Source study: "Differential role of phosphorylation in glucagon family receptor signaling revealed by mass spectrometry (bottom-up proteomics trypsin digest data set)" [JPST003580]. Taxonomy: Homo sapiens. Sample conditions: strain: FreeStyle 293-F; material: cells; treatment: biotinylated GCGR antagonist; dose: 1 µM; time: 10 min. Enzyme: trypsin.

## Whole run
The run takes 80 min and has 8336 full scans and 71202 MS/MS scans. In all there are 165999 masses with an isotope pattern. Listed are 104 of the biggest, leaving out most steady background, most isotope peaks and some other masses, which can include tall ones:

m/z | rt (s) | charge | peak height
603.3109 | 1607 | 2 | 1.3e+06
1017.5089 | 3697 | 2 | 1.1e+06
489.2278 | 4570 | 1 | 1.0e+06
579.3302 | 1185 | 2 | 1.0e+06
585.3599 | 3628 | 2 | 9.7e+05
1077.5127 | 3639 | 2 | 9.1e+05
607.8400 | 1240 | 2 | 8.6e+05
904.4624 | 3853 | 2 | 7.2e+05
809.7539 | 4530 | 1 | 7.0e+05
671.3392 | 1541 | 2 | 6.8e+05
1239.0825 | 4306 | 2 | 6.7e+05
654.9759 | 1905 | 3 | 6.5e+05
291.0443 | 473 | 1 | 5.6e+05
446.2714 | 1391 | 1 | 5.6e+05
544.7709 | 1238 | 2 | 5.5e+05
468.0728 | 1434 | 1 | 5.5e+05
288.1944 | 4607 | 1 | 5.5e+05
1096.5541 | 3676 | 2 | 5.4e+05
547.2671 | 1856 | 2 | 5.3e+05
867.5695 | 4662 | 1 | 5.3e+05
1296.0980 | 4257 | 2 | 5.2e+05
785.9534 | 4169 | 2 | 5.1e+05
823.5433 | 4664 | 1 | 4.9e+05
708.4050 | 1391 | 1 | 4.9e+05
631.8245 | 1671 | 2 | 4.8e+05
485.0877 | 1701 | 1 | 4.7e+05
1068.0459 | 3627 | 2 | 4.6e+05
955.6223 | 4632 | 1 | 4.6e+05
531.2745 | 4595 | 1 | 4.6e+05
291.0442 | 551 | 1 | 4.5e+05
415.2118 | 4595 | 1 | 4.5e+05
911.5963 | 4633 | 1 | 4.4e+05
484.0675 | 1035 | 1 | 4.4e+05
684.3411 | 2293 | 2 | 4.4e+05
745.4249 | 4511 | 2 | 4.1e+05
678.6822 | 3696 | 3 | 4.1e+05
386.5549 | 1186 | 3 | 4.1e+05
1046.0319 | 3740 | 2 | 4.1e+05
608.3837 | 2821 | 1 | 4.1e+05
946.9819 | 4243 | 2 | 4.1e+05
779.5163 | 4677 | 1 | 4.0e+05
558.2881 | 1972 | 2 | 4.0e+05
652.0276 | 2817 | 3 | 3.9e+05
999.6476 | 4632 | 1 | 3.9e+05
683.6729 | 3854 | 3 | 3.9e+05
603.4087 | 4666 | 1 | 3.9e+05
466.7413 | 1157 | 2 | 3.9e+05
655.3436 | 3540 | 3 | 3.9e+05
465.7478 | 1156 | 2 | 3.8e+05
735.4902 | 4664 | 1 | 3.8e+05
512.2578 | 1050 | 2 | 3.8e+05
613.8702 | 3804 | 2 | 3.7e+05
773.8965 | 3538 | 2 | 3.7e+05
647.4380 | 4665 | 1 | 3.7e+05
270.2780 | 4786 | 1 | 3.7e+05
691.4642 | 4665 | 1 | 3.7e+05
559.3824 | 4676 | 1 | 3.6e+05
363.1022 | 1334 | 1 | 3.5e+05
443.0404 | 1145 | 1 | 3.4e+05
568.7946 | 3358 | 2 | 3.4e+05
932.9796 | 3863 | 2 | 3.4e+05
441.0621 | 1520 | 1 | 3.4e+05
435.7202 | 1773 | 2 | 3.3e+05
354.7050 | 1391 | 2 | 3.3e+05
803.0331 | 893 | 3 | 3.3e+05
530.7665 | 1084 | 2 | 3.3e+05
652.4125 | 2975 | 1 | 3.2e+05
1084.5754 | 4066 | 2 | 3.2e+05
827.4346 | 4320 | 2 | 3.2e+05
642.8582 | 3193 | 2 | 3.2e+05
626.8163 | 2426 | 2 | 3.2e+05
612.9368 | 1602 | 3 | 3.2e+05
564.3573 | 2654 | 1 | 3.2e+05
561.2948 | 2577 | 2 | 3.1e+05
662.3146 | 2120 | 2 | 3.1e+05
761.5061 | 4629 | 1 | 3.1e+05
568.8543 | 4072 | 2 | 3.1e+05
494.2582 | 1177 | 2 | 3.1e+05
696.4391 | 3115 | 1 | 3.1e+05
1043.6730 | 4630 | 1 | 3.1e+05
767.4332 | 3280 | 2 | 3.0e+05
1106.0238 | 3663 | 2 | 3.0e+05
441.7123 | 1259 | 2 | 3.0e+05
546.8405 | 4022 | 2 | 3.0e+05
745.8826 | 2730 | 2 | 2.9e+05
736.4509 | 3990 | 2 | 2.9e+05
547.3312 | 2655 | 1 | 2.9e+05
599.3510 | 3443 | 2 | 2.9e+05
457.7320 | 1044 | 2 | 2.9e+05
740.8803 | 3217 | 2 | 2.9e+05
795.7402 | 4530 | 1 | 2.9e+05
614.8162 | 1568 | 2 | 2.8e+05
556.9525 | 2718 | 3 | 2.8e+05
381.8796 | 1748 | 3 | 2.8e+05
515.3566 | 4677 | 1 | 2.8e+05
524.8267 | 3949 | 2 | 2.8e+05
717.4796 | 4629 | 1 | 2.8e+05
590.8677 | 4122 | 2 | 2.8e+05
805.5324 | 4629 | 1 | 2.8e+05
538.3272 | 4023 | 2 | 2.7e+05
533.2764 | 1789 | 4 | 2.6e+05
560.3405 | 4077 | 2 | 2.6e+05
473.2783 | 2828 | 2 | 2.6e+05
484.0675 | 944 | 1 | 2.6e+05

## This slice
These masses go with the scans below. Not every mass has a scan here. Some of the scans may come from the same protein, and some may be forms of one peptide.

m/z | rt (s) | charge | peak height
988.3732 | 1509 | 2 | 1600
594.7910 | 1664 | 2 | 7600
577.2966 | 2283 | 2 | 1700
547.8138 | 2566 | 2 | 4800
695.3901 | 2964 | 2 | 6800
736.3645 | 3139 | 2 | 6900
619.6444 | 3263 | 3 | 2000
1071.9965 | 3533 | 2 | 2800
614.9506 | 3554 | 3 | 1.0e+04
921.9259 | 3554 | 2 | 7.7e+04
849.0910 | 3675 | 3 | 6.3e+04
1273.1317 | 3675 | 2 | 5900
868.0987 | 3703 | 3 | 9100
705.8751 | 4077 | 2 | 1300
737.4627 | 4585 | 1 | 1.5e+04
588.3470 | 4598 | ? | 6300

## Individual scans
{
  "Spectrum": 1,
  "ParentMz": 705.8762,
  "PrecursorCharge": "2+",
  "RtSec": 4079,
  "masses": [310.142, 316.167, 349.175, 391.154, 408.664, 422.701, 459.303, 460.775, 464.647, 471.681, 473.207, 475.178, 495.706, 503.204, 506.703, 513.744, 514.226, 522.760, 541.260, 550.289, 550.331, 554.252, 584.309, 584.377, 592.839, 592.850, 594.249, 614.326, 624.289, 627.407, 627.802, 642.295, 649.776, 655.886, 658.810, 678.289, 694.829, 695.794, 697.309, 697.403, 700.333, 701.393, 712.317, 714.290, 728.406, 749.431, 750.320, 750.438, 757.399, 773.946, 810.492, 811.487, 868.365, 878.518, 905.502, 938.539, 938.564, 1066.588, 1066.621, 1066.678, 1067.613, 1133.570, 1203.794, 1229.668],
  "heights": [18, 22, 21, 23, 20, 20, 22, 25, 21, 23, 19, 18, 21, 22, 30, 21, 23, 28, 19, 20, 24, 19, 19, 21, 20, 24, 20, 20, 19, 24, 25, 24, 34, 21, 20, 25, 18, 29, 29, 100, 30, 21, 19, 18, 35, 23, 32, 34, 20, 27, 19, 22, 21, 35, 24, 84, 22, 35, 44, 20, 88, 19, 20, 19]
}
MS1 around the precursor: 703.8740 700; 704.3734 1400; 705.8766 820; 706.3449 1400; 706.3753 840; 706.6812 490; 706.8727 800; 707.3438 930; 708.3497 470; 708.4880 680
Possible sequences:
#1 SLVLHFLQQYY: 0.98
Source protein: Nuclear RNA export factor 1 (NXF1, Q9UBU9)
Fragment matches: 473.207 [y3]; 550.331 [b5]; 697.403 [b6]; 810.492 [b7]; 938.539 [b8]; 1066.588 [b9]; 1229.668 [b10]; 697.309 [y5-NH3]; 460.775 [b8-H2O^2]

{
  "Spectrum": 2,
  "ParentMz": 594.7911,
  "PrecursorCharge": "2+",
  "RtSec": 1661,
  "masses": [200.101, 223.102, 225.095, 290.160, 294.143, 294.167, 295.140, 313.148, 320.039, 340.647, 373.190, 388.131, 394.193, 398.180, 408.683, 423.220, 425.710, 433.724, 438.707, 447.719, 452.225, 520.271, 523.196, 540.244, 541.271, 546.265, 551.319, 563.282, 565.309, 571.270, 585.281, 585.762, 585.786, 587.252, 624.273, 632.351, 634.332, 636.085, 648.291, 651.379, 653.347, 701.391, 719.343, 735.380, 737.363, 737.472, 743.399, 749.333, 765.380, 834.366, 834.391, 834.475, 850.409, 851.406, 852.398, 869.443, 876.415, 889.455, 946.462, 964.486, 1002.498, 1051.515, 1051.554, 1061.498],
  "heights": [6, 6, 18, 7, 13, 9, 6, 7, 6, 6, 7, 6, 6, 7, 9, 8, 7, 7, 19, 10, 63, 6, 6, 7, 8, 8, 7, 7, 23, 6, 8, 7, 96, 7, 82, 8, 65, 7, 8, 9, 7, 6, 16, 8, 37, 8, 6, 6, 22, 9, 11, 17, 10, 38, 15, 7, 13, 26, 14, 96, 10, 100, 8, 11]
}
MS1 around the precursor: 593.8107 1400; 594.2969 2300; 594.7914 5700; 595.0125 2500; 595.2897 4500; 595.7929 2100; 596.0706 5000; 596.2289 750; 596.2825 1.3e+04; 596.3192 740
Possible sequences:
#1 HSLNIGDYNR: 0.99
Source protein: Trinucleotide repeat-containing gene 6A protein (TNRC6A, Q8NDV7)
Fragment matches: 624.273 [y5]; 851.406 [y7]; 964.486 [y8]; 1051.515 [y9]; 452.225 [b4]; 565.309 [b5]; 737.363 [b7]; 834.366 [y7-NH3]; 719.343 [b7-H2O]; 585.786 [precursor-H2O^2]

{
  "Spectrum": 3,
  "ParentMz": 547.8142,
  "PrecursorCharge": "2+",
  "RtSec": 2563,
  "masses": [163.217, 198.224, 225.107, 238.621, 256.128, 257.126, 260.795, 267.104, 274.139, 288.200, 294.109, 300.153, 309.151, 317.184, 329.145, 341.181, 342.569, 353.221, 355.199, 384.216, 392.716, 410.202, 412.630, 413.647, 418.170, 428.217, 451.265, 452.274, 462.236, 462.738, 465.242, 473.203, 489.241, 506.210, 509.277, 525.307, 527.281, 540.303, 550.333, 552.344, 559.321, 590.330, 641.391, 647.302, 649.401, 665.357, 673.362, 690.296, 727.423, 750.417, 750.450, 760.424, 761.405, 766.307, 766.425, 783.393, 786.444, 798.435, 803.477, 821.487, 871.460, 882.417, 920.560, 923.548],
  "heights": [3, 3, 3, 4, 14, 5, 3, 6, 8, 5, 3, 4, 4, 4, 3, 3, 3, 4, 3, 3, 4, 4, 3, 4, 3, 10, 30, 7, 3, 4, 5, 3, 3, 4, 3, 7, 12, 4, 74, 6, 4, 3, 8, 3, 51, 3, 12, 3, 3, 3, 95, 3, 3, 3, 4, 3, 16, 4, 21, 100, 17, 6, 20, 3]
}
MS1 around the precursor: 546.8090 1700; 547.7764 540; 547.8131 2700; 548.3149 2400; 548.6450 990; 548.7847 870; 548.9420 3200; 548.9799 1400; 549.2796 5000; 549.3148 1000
Possible sequences:
#1 SSVATVVYLR: 0.99
Source protein: Replication protein A 70 kDa DNA-binding subunit (RPA1, P27694)
Fragment matches: 288.200 [y2]; 451.265 [y3]; 550.333 [y4]; 649.401 [y5]; 750.450 [y6]; 821.487 [y7]; 920.560 [y8]; 274.139 [b3]; 803.477 [y7-H2O]; 256.128 [b3-H2O]; 428.217 [b5-H2O]; 527.281 [b6-H2O]

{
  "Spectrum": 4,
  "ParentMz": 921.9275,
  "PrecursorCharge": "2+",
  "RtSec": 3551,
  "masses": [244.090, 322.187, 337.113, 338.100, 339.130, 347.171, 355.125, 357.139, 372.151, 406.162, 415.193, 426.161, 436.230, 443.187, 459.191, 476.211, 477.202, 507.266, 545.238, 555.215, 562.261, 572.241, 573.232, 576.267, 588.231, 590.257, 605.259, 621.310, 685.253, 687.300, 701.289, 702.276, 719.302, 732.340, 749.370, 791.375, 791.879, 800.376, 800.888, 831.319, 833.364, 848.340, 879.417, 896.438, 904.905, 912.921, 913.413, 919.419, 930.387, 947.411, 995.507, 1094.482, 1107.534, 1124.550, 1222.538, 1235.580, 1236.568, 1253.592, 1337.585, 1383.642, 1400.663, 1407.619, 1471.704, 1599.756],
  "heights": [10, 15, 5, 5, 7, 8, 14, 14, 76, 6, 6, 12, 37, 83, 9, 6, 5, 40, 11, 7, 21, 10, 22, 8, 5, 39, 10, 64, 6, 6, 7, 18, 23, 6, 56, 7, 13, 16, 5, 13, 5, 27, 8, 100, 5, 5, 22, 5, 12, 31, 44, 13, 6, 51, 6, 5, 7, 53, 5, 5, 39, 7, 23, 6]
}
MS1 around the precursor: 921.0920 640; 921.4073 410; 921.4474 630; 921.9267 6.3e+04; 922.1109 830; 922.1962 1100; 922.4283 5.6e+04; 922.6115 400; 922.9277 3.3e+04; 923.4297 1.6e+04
Possible sequences:
#1 NEQAFEEVFQNANFR: 0.99
Source protein: Replication protein A 70 kDa DNA-binding subunit (RPA1, P27694)
Fragment matches: 322.187 [y2]; 436.230 [y3]; 507.266 [y4]; 621.310 [y5]; 749.370 [y6]; 896.438 [y7]; 995.507 [y8]; 1124.550 [y9]; 1253.592 [y10]; 1400.663 [y11]; 1471.704 [y12]; 1599.756 [y13]; 800.376 [y13^2]; 244.090 [b2]; 372.151 [b3]; 443.187 [b4]; 590.257 [b5]; 719.302 [b6]; 848.340 [b7]; 947.411 [b8]; 1094.482 [b9]; 1222.538 [b10]; 1407.619 [b12]; 732.340 [y6-NH3]; 879.417 [y7-NH3]; 1235.580 [y10-H2O]; 1236.568 [y10-NH3]; 1383.642 [y11-NH3]; 791.375 [y13-H2O^2]; 355.125 [b3-NH3]; 426.161 [b4-NH3]; 572.241 [b5-H2O]; 573.232 [b5-NH3]; 701.289 [b6-H2O]; 702.276 [b6-NH3]; 831.319 [b7-NH3]; 930.387 [b8-NH3]; 415.193 [a4]; 562.261 [a5]; 919.419 [a8]; 912.921 [precursor-H2O^2]; 913.413 [precursor-NH3^2]; 347.171 [int. QAF]; 406.162 [int. FEE]; 476.211 [int. EQAF]; 791.879 [y13-H2O^2 isotope]

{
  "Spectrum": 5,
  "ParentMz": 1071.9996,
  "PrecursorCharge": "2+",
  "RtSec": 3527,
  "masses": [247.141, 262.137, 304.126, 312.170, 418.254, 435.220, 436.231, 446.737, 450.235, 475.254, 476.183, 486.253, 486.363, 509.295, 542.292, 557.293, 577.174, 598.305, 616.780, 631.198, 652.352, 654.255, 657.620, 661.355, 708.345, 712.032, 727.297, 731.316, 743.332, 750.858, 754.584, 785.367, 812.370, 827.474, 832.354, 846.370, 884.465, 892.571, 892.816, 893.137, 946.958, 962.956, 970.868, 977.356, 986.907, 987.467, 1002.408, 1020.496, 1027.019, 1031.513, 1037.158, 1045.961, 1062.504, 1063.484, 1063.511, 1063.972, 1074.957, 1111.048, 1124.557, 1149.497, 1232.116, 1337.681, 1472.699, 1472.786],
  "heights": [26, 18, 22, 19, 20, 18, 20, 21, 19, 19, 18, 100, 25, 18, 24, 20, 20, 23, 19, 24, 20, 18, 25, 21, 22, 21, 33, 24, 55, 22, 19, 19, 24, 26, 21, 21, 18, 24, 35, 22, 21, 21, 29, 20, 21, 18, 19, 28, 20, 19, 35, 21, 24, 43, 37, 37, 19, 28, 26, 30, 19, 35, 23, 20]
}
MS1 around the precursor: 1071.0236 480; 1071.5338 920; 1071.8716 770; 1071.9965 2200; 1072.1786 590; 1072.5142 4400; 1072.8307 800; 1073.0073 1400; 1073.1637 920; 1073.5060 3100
Possible sequences: unknown

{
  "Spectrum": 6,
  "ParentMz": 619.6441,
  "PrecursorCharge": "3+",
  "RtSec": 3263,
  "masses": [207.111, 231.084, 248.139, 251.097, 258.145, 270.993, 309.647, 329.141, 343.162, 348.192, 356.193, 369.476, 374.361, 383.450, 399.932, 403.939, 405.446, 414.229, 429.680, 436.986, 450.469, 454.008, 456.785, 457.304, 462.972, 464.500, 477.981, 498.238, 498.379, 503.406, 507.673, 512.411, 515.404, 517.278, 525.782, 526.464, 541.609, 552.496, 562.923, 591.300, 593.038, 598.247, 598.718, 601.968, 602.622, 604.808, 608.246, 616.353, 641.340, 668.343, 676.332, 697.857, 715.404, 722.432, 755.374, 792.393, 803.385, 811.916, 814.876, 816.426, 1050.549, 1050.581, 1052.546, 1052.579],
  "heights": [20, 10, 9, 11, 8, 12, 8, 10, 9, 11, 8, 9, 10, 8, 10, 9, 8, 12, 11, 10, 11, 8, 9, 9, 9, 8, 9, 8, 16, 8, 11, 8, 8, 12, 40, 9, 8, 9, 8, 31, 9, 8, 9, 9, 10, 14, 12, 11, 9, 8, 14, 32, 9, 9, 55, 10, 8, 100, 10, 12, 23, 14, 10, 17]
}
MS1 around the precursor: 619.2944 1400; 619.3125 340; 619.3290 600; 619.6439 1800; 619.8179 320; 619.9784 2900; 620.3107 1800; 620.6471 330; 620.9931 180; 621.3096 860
Possible sequences:
#1 SFLDNVMPHTTPELQK: 0.90
Source protein: Trinucleotide repeat-containing gene 6A protein (TNRC6A, Q8NDV7)
Fragment matches: 715.404 [y6]; 1050.549 [y9]; 525.782 [y9^2]; 591.300 [y10^2]; 697.857 [y12^2]; 755.374 [y13^2]; 811.916 [y14^2]; 541.609 [y14^3]; 348.192 [b3]; 676.332 [b6]; 258.145 [y2-NH3]; 517.278 [y9-NH3^2]; 207.111 [a2]; 343.162 [int. LDN]

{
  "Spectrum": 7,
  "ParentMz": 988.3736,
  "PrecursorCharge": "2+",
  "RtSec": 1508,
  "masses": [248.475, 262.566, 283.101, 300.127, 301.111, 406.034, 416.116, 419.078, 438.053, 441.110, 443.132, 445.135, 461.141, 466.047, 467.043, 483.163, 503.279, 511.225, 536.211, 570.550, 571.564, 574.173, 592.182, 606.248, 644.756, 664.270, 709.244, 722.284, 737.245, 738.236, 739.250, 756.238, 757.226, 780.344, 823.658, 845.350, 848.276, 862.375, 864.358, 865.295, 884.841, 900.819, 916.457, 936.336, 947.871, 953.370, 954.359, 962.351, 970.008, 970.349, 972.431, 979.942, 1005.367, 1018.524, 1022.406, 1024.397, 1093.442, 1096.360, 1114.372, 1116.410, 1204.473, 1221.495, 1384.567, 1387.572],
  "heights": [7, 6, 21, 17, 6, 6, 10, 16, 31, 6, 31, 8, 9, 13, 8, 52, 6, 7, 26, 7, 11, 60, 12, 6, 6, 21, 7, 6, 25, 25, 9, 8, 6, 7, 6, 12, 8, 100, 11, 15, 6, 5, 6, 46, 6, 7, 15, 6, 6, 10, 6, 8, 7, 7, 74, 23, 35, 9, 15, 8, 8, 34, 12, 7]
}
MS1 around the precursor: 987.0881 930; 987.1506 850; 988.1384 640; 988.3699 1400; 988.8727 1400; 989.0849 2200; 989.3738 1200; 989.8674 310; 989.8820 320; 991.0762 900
Possible sequences:
#1 [Carbamidomethyl]-ENC[Carbamidomethyl]MYQAC[Carbamidomethyl]PTQDC[Carbamidomethyl]NK: 0.40
#2 E[Carbamidomethyl]NC[Carbamidomethyl]MYQAC[Carbamidomethyl]PTQDC[Carbamidomethyl]NK: 0.20
Source protein: Replication protein A 70 kDa DNA-binding subunit (RPA1, P27694), if the peptide is right
Fragment matches for the first candidate: 536.211 [y4]; 664.270 [y5]; 862.375 [y7]; 1022.406 [y8]; 1093.442 [y9]; 1221.495 [y10]; 1384.567 [y11]; 301.111 [b2]; 461.141 [b3]; 592.182 [b4]; 954.359 [b7]; 1114.372 [b8]; 845.350 [y7-NH3]; 1005.367 [y8-NH3]; 1204.473 [y10-NH3]; 283.101 [b2-H2O]; 443.132 [b3-H2O]; 574.173 [b4-H2O]; 737.245 [b5-H2O]; 738.236 [b5-NH3]; 865.295 [b6-H2O]; 936.336 [b7-H2O]; 1096.360 [b8-H2O]

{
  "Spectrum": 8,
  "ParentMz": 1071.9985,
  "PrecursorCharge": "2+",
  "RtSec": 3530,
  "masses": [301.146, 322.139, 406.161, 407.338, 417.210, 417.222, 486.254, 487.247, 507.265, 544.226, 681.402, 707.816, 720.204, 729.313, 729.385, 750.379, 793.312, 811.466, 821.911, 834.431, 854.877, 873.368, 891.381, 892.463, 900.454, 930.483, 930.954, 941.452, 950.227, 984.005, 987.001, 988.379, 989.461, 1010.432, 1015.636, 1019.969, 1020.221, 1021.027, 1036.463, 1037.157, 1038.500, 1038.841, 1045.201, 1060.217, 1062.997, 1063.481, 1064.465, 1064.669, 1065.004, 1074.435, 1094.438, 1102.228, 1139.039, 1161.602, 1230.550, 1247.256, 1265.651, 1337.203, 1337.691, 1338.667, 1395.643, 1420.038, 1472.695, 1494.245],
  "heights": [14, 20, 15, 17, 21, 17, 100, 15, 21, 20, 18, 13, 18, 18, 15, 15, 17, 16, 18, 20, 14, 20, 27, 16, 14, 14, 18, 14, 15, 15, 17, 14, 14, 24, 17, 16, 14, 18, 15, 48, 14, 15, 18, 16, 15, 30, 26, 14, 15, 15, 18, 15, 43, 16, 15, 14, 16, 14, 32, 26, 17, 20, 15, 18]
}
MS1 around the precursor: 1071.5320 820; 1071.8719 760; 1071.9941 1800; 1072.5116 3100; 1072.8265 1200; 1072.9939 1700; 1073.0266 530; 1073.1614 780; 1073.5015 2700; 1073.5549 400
Possible sequences: unidentified

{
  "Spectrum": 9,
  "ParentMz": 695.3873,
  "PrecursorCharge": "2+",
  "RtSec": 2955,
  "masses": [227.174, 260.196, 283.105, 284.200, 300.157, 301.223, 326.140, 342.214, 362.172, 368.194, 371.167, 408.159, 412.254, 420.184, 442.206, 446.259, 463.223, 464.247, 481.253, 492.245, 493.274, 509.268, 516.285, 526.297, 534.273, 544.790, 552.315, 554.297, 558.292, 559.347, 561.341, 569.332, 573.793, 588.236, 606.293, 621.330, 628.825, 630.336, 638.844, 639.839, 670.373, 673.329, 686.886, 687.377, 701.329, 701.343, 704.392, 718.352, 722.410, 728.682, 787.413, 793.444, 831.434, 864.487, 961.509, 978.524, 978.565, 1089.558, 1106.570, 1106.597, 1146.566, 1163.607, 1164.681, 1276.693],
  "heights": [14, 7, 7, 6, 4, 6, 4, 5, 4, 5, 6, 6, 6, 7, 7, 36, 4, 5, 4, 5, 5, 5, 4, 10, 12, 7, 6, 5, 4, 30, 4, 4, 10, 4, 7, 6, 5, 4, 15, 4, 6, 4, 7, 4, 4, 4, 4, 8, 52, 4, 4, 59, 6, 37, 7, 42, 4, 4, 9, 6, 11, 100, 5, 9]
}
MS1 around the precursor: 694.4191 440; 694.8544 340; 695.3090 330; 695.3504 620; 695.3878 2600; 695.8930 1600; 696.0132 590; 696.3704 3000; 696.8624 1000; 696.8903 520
Possible sequences:
#1 ILGQNAAYLGELK: 0.99
Source protein: Replication protein A 70 kDa DNA-binding subunit (RPA1, P27694)
Fragment matches: 260.196 [y2]; 446.259 [y4]; 559.347 [y5]; 722.410 [y6]; 793.444 [y7]; 864.487 [y8]; 978.524 [y9]; 1106.597 [y10]; 1163.607 [y11]; 1276.693 [y12]; 638.844 [y12^2]; 227.174 [b2]; 284.200 [b3]; 412.254 [b4]; 526.297 [b5]; 831.434 [b8]; 704.392 [y6-H2O]; 961.509 [y9-NH3]; 481.253 [y9-NH3^2]; 1089.558 [y10-NH3]; 544.790 [y10-H2O^2]; 1146.566 [y11-NH3]; 573.793 [y11-NH3^2]; 630.336 [y12-NH3^2]; 509.268 [b5-NH3]; 686.886 [precursor-NH3^2]; 300.157 [int. LGE]; 371.167 [int. GQNA]; 420.184 [int. NAAY]

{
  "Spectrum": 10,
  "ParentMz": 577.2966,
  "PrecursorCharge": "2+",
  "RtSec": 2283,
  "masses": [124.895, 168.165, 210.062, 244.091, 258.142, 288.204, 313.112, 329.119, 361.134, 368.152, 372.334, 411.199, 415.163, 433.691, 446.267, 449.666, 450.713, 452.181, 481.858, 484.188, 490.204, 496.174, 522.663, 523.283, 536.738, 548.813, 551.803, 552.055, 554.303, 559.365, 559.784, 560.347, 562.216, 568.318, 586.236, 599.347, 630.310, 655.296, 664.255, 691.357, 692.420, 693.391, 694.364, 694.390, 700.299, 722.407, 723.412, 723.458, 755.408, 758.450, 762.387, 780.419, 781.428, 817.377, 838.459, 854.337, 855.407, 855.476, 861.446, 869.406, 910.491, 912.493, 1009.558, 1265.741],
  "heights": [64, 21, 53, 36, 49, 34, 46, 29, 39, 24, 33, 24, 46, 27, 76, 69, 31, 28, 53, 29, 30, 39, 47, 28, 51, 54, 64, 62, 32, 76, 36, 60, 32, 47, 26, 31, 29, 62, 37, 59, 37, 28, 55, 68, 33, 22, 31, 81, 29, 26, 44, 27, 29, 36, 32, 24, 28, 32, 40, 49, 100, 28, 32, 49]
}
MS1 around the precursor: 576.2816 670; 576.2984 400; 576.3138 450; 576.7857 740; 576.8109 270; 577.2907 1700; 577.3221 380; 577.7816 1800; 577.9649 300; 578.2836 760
Possible sequences:
#1 DQSTYISAIR: 0.90
Source protein: Nuclear RNA export factor 1 (NXF1, Q9UBU9)
Fragment matches: 288.204 [y2]; 446.267 [y4]; 559.365 [y5]; 722.407 [y6]; 910.491 [y8]; 244.091 [b2]; 313.112 [b3-H2O]

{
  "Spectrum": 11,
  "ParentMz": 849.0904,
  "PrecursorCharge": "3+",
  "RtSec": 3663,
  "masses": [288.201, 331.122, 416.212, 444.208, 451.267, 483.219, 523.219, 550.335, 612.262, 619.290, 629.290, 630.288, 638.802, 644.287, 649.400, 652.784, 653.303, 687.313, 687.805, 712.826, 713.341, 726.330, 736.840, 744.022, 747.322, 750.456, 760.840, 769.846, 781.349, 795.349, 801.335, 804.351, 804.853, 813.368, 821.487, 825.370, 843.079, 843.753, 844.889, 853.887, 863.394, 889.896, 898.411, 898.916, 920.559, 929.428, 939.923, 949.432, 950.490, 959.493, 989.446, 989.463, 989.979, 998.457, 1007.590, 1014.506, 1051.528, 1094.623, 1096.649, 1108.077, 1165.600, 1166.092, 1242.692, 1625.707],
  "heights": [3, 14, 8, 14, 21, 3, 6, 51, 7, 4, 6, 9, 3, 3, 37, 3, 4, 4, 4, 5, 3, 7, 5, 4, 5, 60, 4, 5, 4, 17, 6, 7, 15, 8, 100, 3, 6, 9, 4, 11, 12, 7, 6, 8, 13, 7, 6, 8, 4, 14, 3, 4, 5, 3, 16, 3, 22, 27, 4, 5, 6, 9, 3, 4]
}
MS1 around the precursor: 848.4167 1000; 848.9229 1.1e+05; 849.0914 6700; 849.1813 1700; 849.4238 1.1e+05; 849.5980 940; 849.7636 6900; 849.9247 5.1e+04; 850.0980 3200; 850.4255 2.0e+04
Against scan 3, the neutral mass is about 1450.64 Da heavier. The peaks in common include scan 3's y2, y3, y4, y5, y6, y7 and y8.
Possible sequences:
#1 SENLGQGDKPDYFSSVATVVYLR: 0.99
Source protein: Replication protein A 70 kDa DNA-binding subunit (RPA1, P27694)
Fragment matches: 288.201 [y2]; 451.267 [y3]; 550.335 [y4]; 649.400 [y5]; 750.456 [y6]; 821.487 [y7]; 920.559 [y8]; 1007.590 [y9]; 1094.623 [y10]; 1051.528 [y19^2]; 1108.077 [y20^2]; 331.122 [b3]; 444.208 [b4]; 629.290 [b6]; 801.335 [b8]; 929.428 [b9]; 652.784 [b12^2]; 726.330 [b13^2]; 769.846 [b14^2]; 1625.707 [b15]; 813.368 [b15^2]; 898.411 [b17^2]; 998.457 [b19^2]; 950.490 [y17-NH3^2]; 1014.506 [y18-NH3^2]; 483.219 [b5-H2O]; 612.262 [b6-NH3]; 644.287 [b12-NH3^2]; 760.840 [b14-H2O^2]; 804.351 [b15-H2O^2]; 804.853 [b15-NH3^2]; 853.887 [b16-H2O^2]; 889.896 [b17-NH3^2]; 939.923 [b18-H2O^2]; 989.463 [b19-H2O^2]; 416.212 [a4]; 843.079 [precursor-H2O^3]; 523.219 [int. PDYF]; 898.916 [b17^2 isotope]

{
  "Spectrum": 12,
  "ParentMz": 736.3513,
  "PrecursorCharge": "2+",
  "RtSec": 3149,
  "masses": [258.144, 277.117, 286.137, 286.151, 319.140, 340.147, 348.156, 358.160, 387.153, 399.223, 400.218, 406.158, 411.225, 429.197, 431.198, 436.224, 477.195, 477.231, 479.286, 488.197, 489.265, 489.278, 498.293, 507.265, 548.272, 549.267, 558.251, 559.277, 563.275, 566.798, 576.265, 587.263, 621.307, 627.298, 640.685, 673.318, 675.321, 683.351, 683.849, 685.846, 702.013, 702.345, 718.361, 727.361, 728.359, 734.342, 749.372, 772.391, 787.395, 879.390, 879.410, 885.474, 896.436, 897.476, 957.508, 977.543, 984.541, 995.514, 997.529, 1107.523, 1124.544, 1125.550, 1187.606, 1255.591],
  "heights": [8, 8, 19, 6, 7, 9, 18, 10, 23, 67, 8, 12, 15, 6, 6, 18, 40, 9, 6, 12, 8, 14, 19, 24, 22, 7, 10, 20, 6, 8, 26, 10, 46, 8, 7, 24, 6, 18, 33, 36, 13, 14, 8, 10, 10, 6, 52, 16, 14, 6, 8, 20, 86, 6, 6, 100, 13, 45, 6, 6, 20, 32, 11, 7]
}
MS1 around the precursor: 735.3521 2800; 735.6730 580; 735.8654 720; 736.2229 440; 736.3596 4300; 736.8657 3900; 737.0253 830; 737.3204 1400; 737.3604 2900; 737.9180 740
Compared with scan 4, the neutral mass is about 371.15 Da lighter. Recurring here: that scan's y3, y4, y5, y6, y7, y8 and y9. Shifted by that mass: scan 4's b6 to 348.156 (b3 here), b7 to 477.195 (b4 here), b8 to 576.265 (b5 here).
Possible sequences:
#1 AFEEVFQNANFR: 0.99
Source protein: Replication protein A 70 kDa DNA-binding subunit (RPA1, P27694)
Fragment matches: 436.224 [y3]; 507.265 [y4]; 621.307 [y5]; 749.372 [y6]; 896.436 [y7]; 995.514 [y8]; 1124.544 [y9]; 627.298 [y10^2]; 348.156 [b3]; 477.195 [b4]; 576.265 [b5]; 879.410 [y7-NH3]; 1107.523 [y9-NH3]; 558.251 [b5-H2O]; 548.272 [a5]; 340.147 [int. EEV-H2O]; 358.160 [int. EEV]; 406.158 [int. FEE]

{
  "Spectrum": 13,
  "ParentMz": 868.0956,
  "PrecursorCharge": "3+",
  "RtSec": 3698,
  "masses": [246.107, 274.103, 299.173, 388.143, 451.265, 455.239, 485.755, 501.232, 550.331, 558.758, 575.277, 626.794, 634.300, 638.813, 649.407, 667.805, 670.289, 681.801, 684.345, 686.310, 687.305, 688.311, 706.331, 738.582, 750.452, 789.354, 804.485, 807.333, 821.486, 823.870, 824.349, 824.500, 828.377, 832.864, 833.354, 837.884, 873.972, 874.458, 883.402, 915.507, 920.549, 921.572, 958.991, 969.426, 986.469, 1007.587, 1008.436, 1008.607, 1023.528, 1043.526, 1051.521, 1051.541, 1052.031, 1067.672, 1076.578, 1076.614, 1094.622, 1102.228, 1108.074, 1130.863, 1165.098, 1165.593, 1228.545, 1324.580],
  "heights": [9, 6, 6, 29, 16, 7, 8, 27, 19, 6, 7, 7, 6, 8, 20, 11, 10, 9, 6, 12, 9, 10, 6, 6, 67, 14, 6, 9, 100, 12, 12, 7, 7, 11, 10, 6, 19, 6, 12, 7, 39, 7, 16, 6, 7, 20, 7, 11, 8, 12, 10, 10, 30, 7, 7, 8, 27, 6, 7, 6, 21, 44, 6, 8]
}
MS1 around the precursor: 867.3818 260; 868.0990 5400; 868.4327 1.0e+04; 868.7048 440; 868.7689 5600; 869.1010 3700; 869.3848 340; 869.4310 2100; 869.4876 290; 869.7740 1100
Against scan 11, this peptide measures about 57.02 Da heavier. The peaks in common include that scan's y5, y6, y7, y8, y9, y10, y19^2 and y20^2. Shifted by that mass: scan 11's b3 to 388.143, b4 to 501.232, b6 to 686.310.
Possible sequences:
#1 [Carbamidomethyl]-SENLGQGDKPDYFSSVATVVYLR: 0.70
Source protein: Replication protein A 70 kDa DNA-binding subunit (RPA1, P27694), if the peptide is right
Fragment matches: 451.265 [y3]; 550.331 [y4]; 649.407 [y5]; 750.452 [y6]; 821.486 [y7]; 920.549 [y8]; 1007.587 [y9]; 1094.622 [y10]; 958.991 [y17^2]; 1051.541 [y19^2]; 1108.074 [y20^2]; 1165.098 [y21^2]; 274.103 [b2]; 388.143 [b3]; 501.232 [b4]; 686.310 [b6]; 986.469 [b9]; 1076.614 [y10-H2O]; 969.426 [b9-NH3]; 789.354 [b14-H2O^2]; 832.864 [b15-H2O^2]; 833.354 [b15-NH3^2]; 246.107 [a2]; 299.173 [int. LGQ]; 1165.593 [y21^2 isotope]

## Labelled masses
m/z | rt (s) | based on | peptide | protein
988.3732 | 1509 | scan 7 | [Carbamidomethyl]-ENC[Carbamidomethyl]MYQAC[Carbamidomethyl]PTQDC[Carbamidomethyl]NK (only a guess) | RPA1, if the peptide is right
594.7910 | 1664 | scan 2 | HSLNIGDYNR | TNRC6A
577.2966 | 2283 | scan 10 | DQSTYISAIR | NXF1
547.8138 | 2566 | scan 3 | SSVATVVYLR | RPA1
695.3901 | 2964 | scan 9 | ILGQNAAYLGELK | RPA1
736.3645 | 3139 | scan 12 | AFEEVFQNANFR | RPA1
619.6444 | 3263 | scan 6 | SFLDNVMPHTTPELQK | TNRC6A
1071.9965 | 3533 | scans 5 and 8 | unassigned | -
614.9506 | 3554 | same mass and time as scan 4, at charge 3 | NEQAFEEVFQNANFR | RPA1
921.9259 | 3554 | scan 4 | NEQAFEEVFQNANFR | RPA1
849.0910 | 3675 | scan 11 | SENLGQGDKPDYFSSVATVVYLR | RPA1
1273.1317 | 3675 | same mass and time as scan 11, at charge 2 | SENLGQGDKPDYFSSVATVVYLR | RPA1
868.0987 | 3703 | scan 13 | [Carbamidomethyl]-SENLGQGDKPDYFSSVATVVYLR (uncertain) | RPA1, if the peptide is right
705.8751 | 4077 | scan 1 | SLVLHFLQQYY | NXF1
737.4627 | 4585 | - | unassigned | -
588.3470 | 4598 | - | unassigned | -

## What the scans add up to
- Scans 1 and 10: 2 peptides of Nuclear RNA export factor 1 (NXF1, Q9UBU9). These scans cover residues 333-342 and 385-395 of its 619 residues.
- Scans 2 and 6: 2 peptides of Trinucleotide repeat-containing gene 6A protein (TNRC6A, Q8NDV7). These scans cover residues 1244-1253 and 1485-1500 of its 1962 residues.
- Scans 3, 4, 9, 11 and 12: 5 peptides of Replication protein A 70 kDa DNA-binding subunit (RPA1, P27694). These scans cover residues 450-472, 539-551 and 554-568 of its 616 residues. Scans 7 and 13 may belong here too.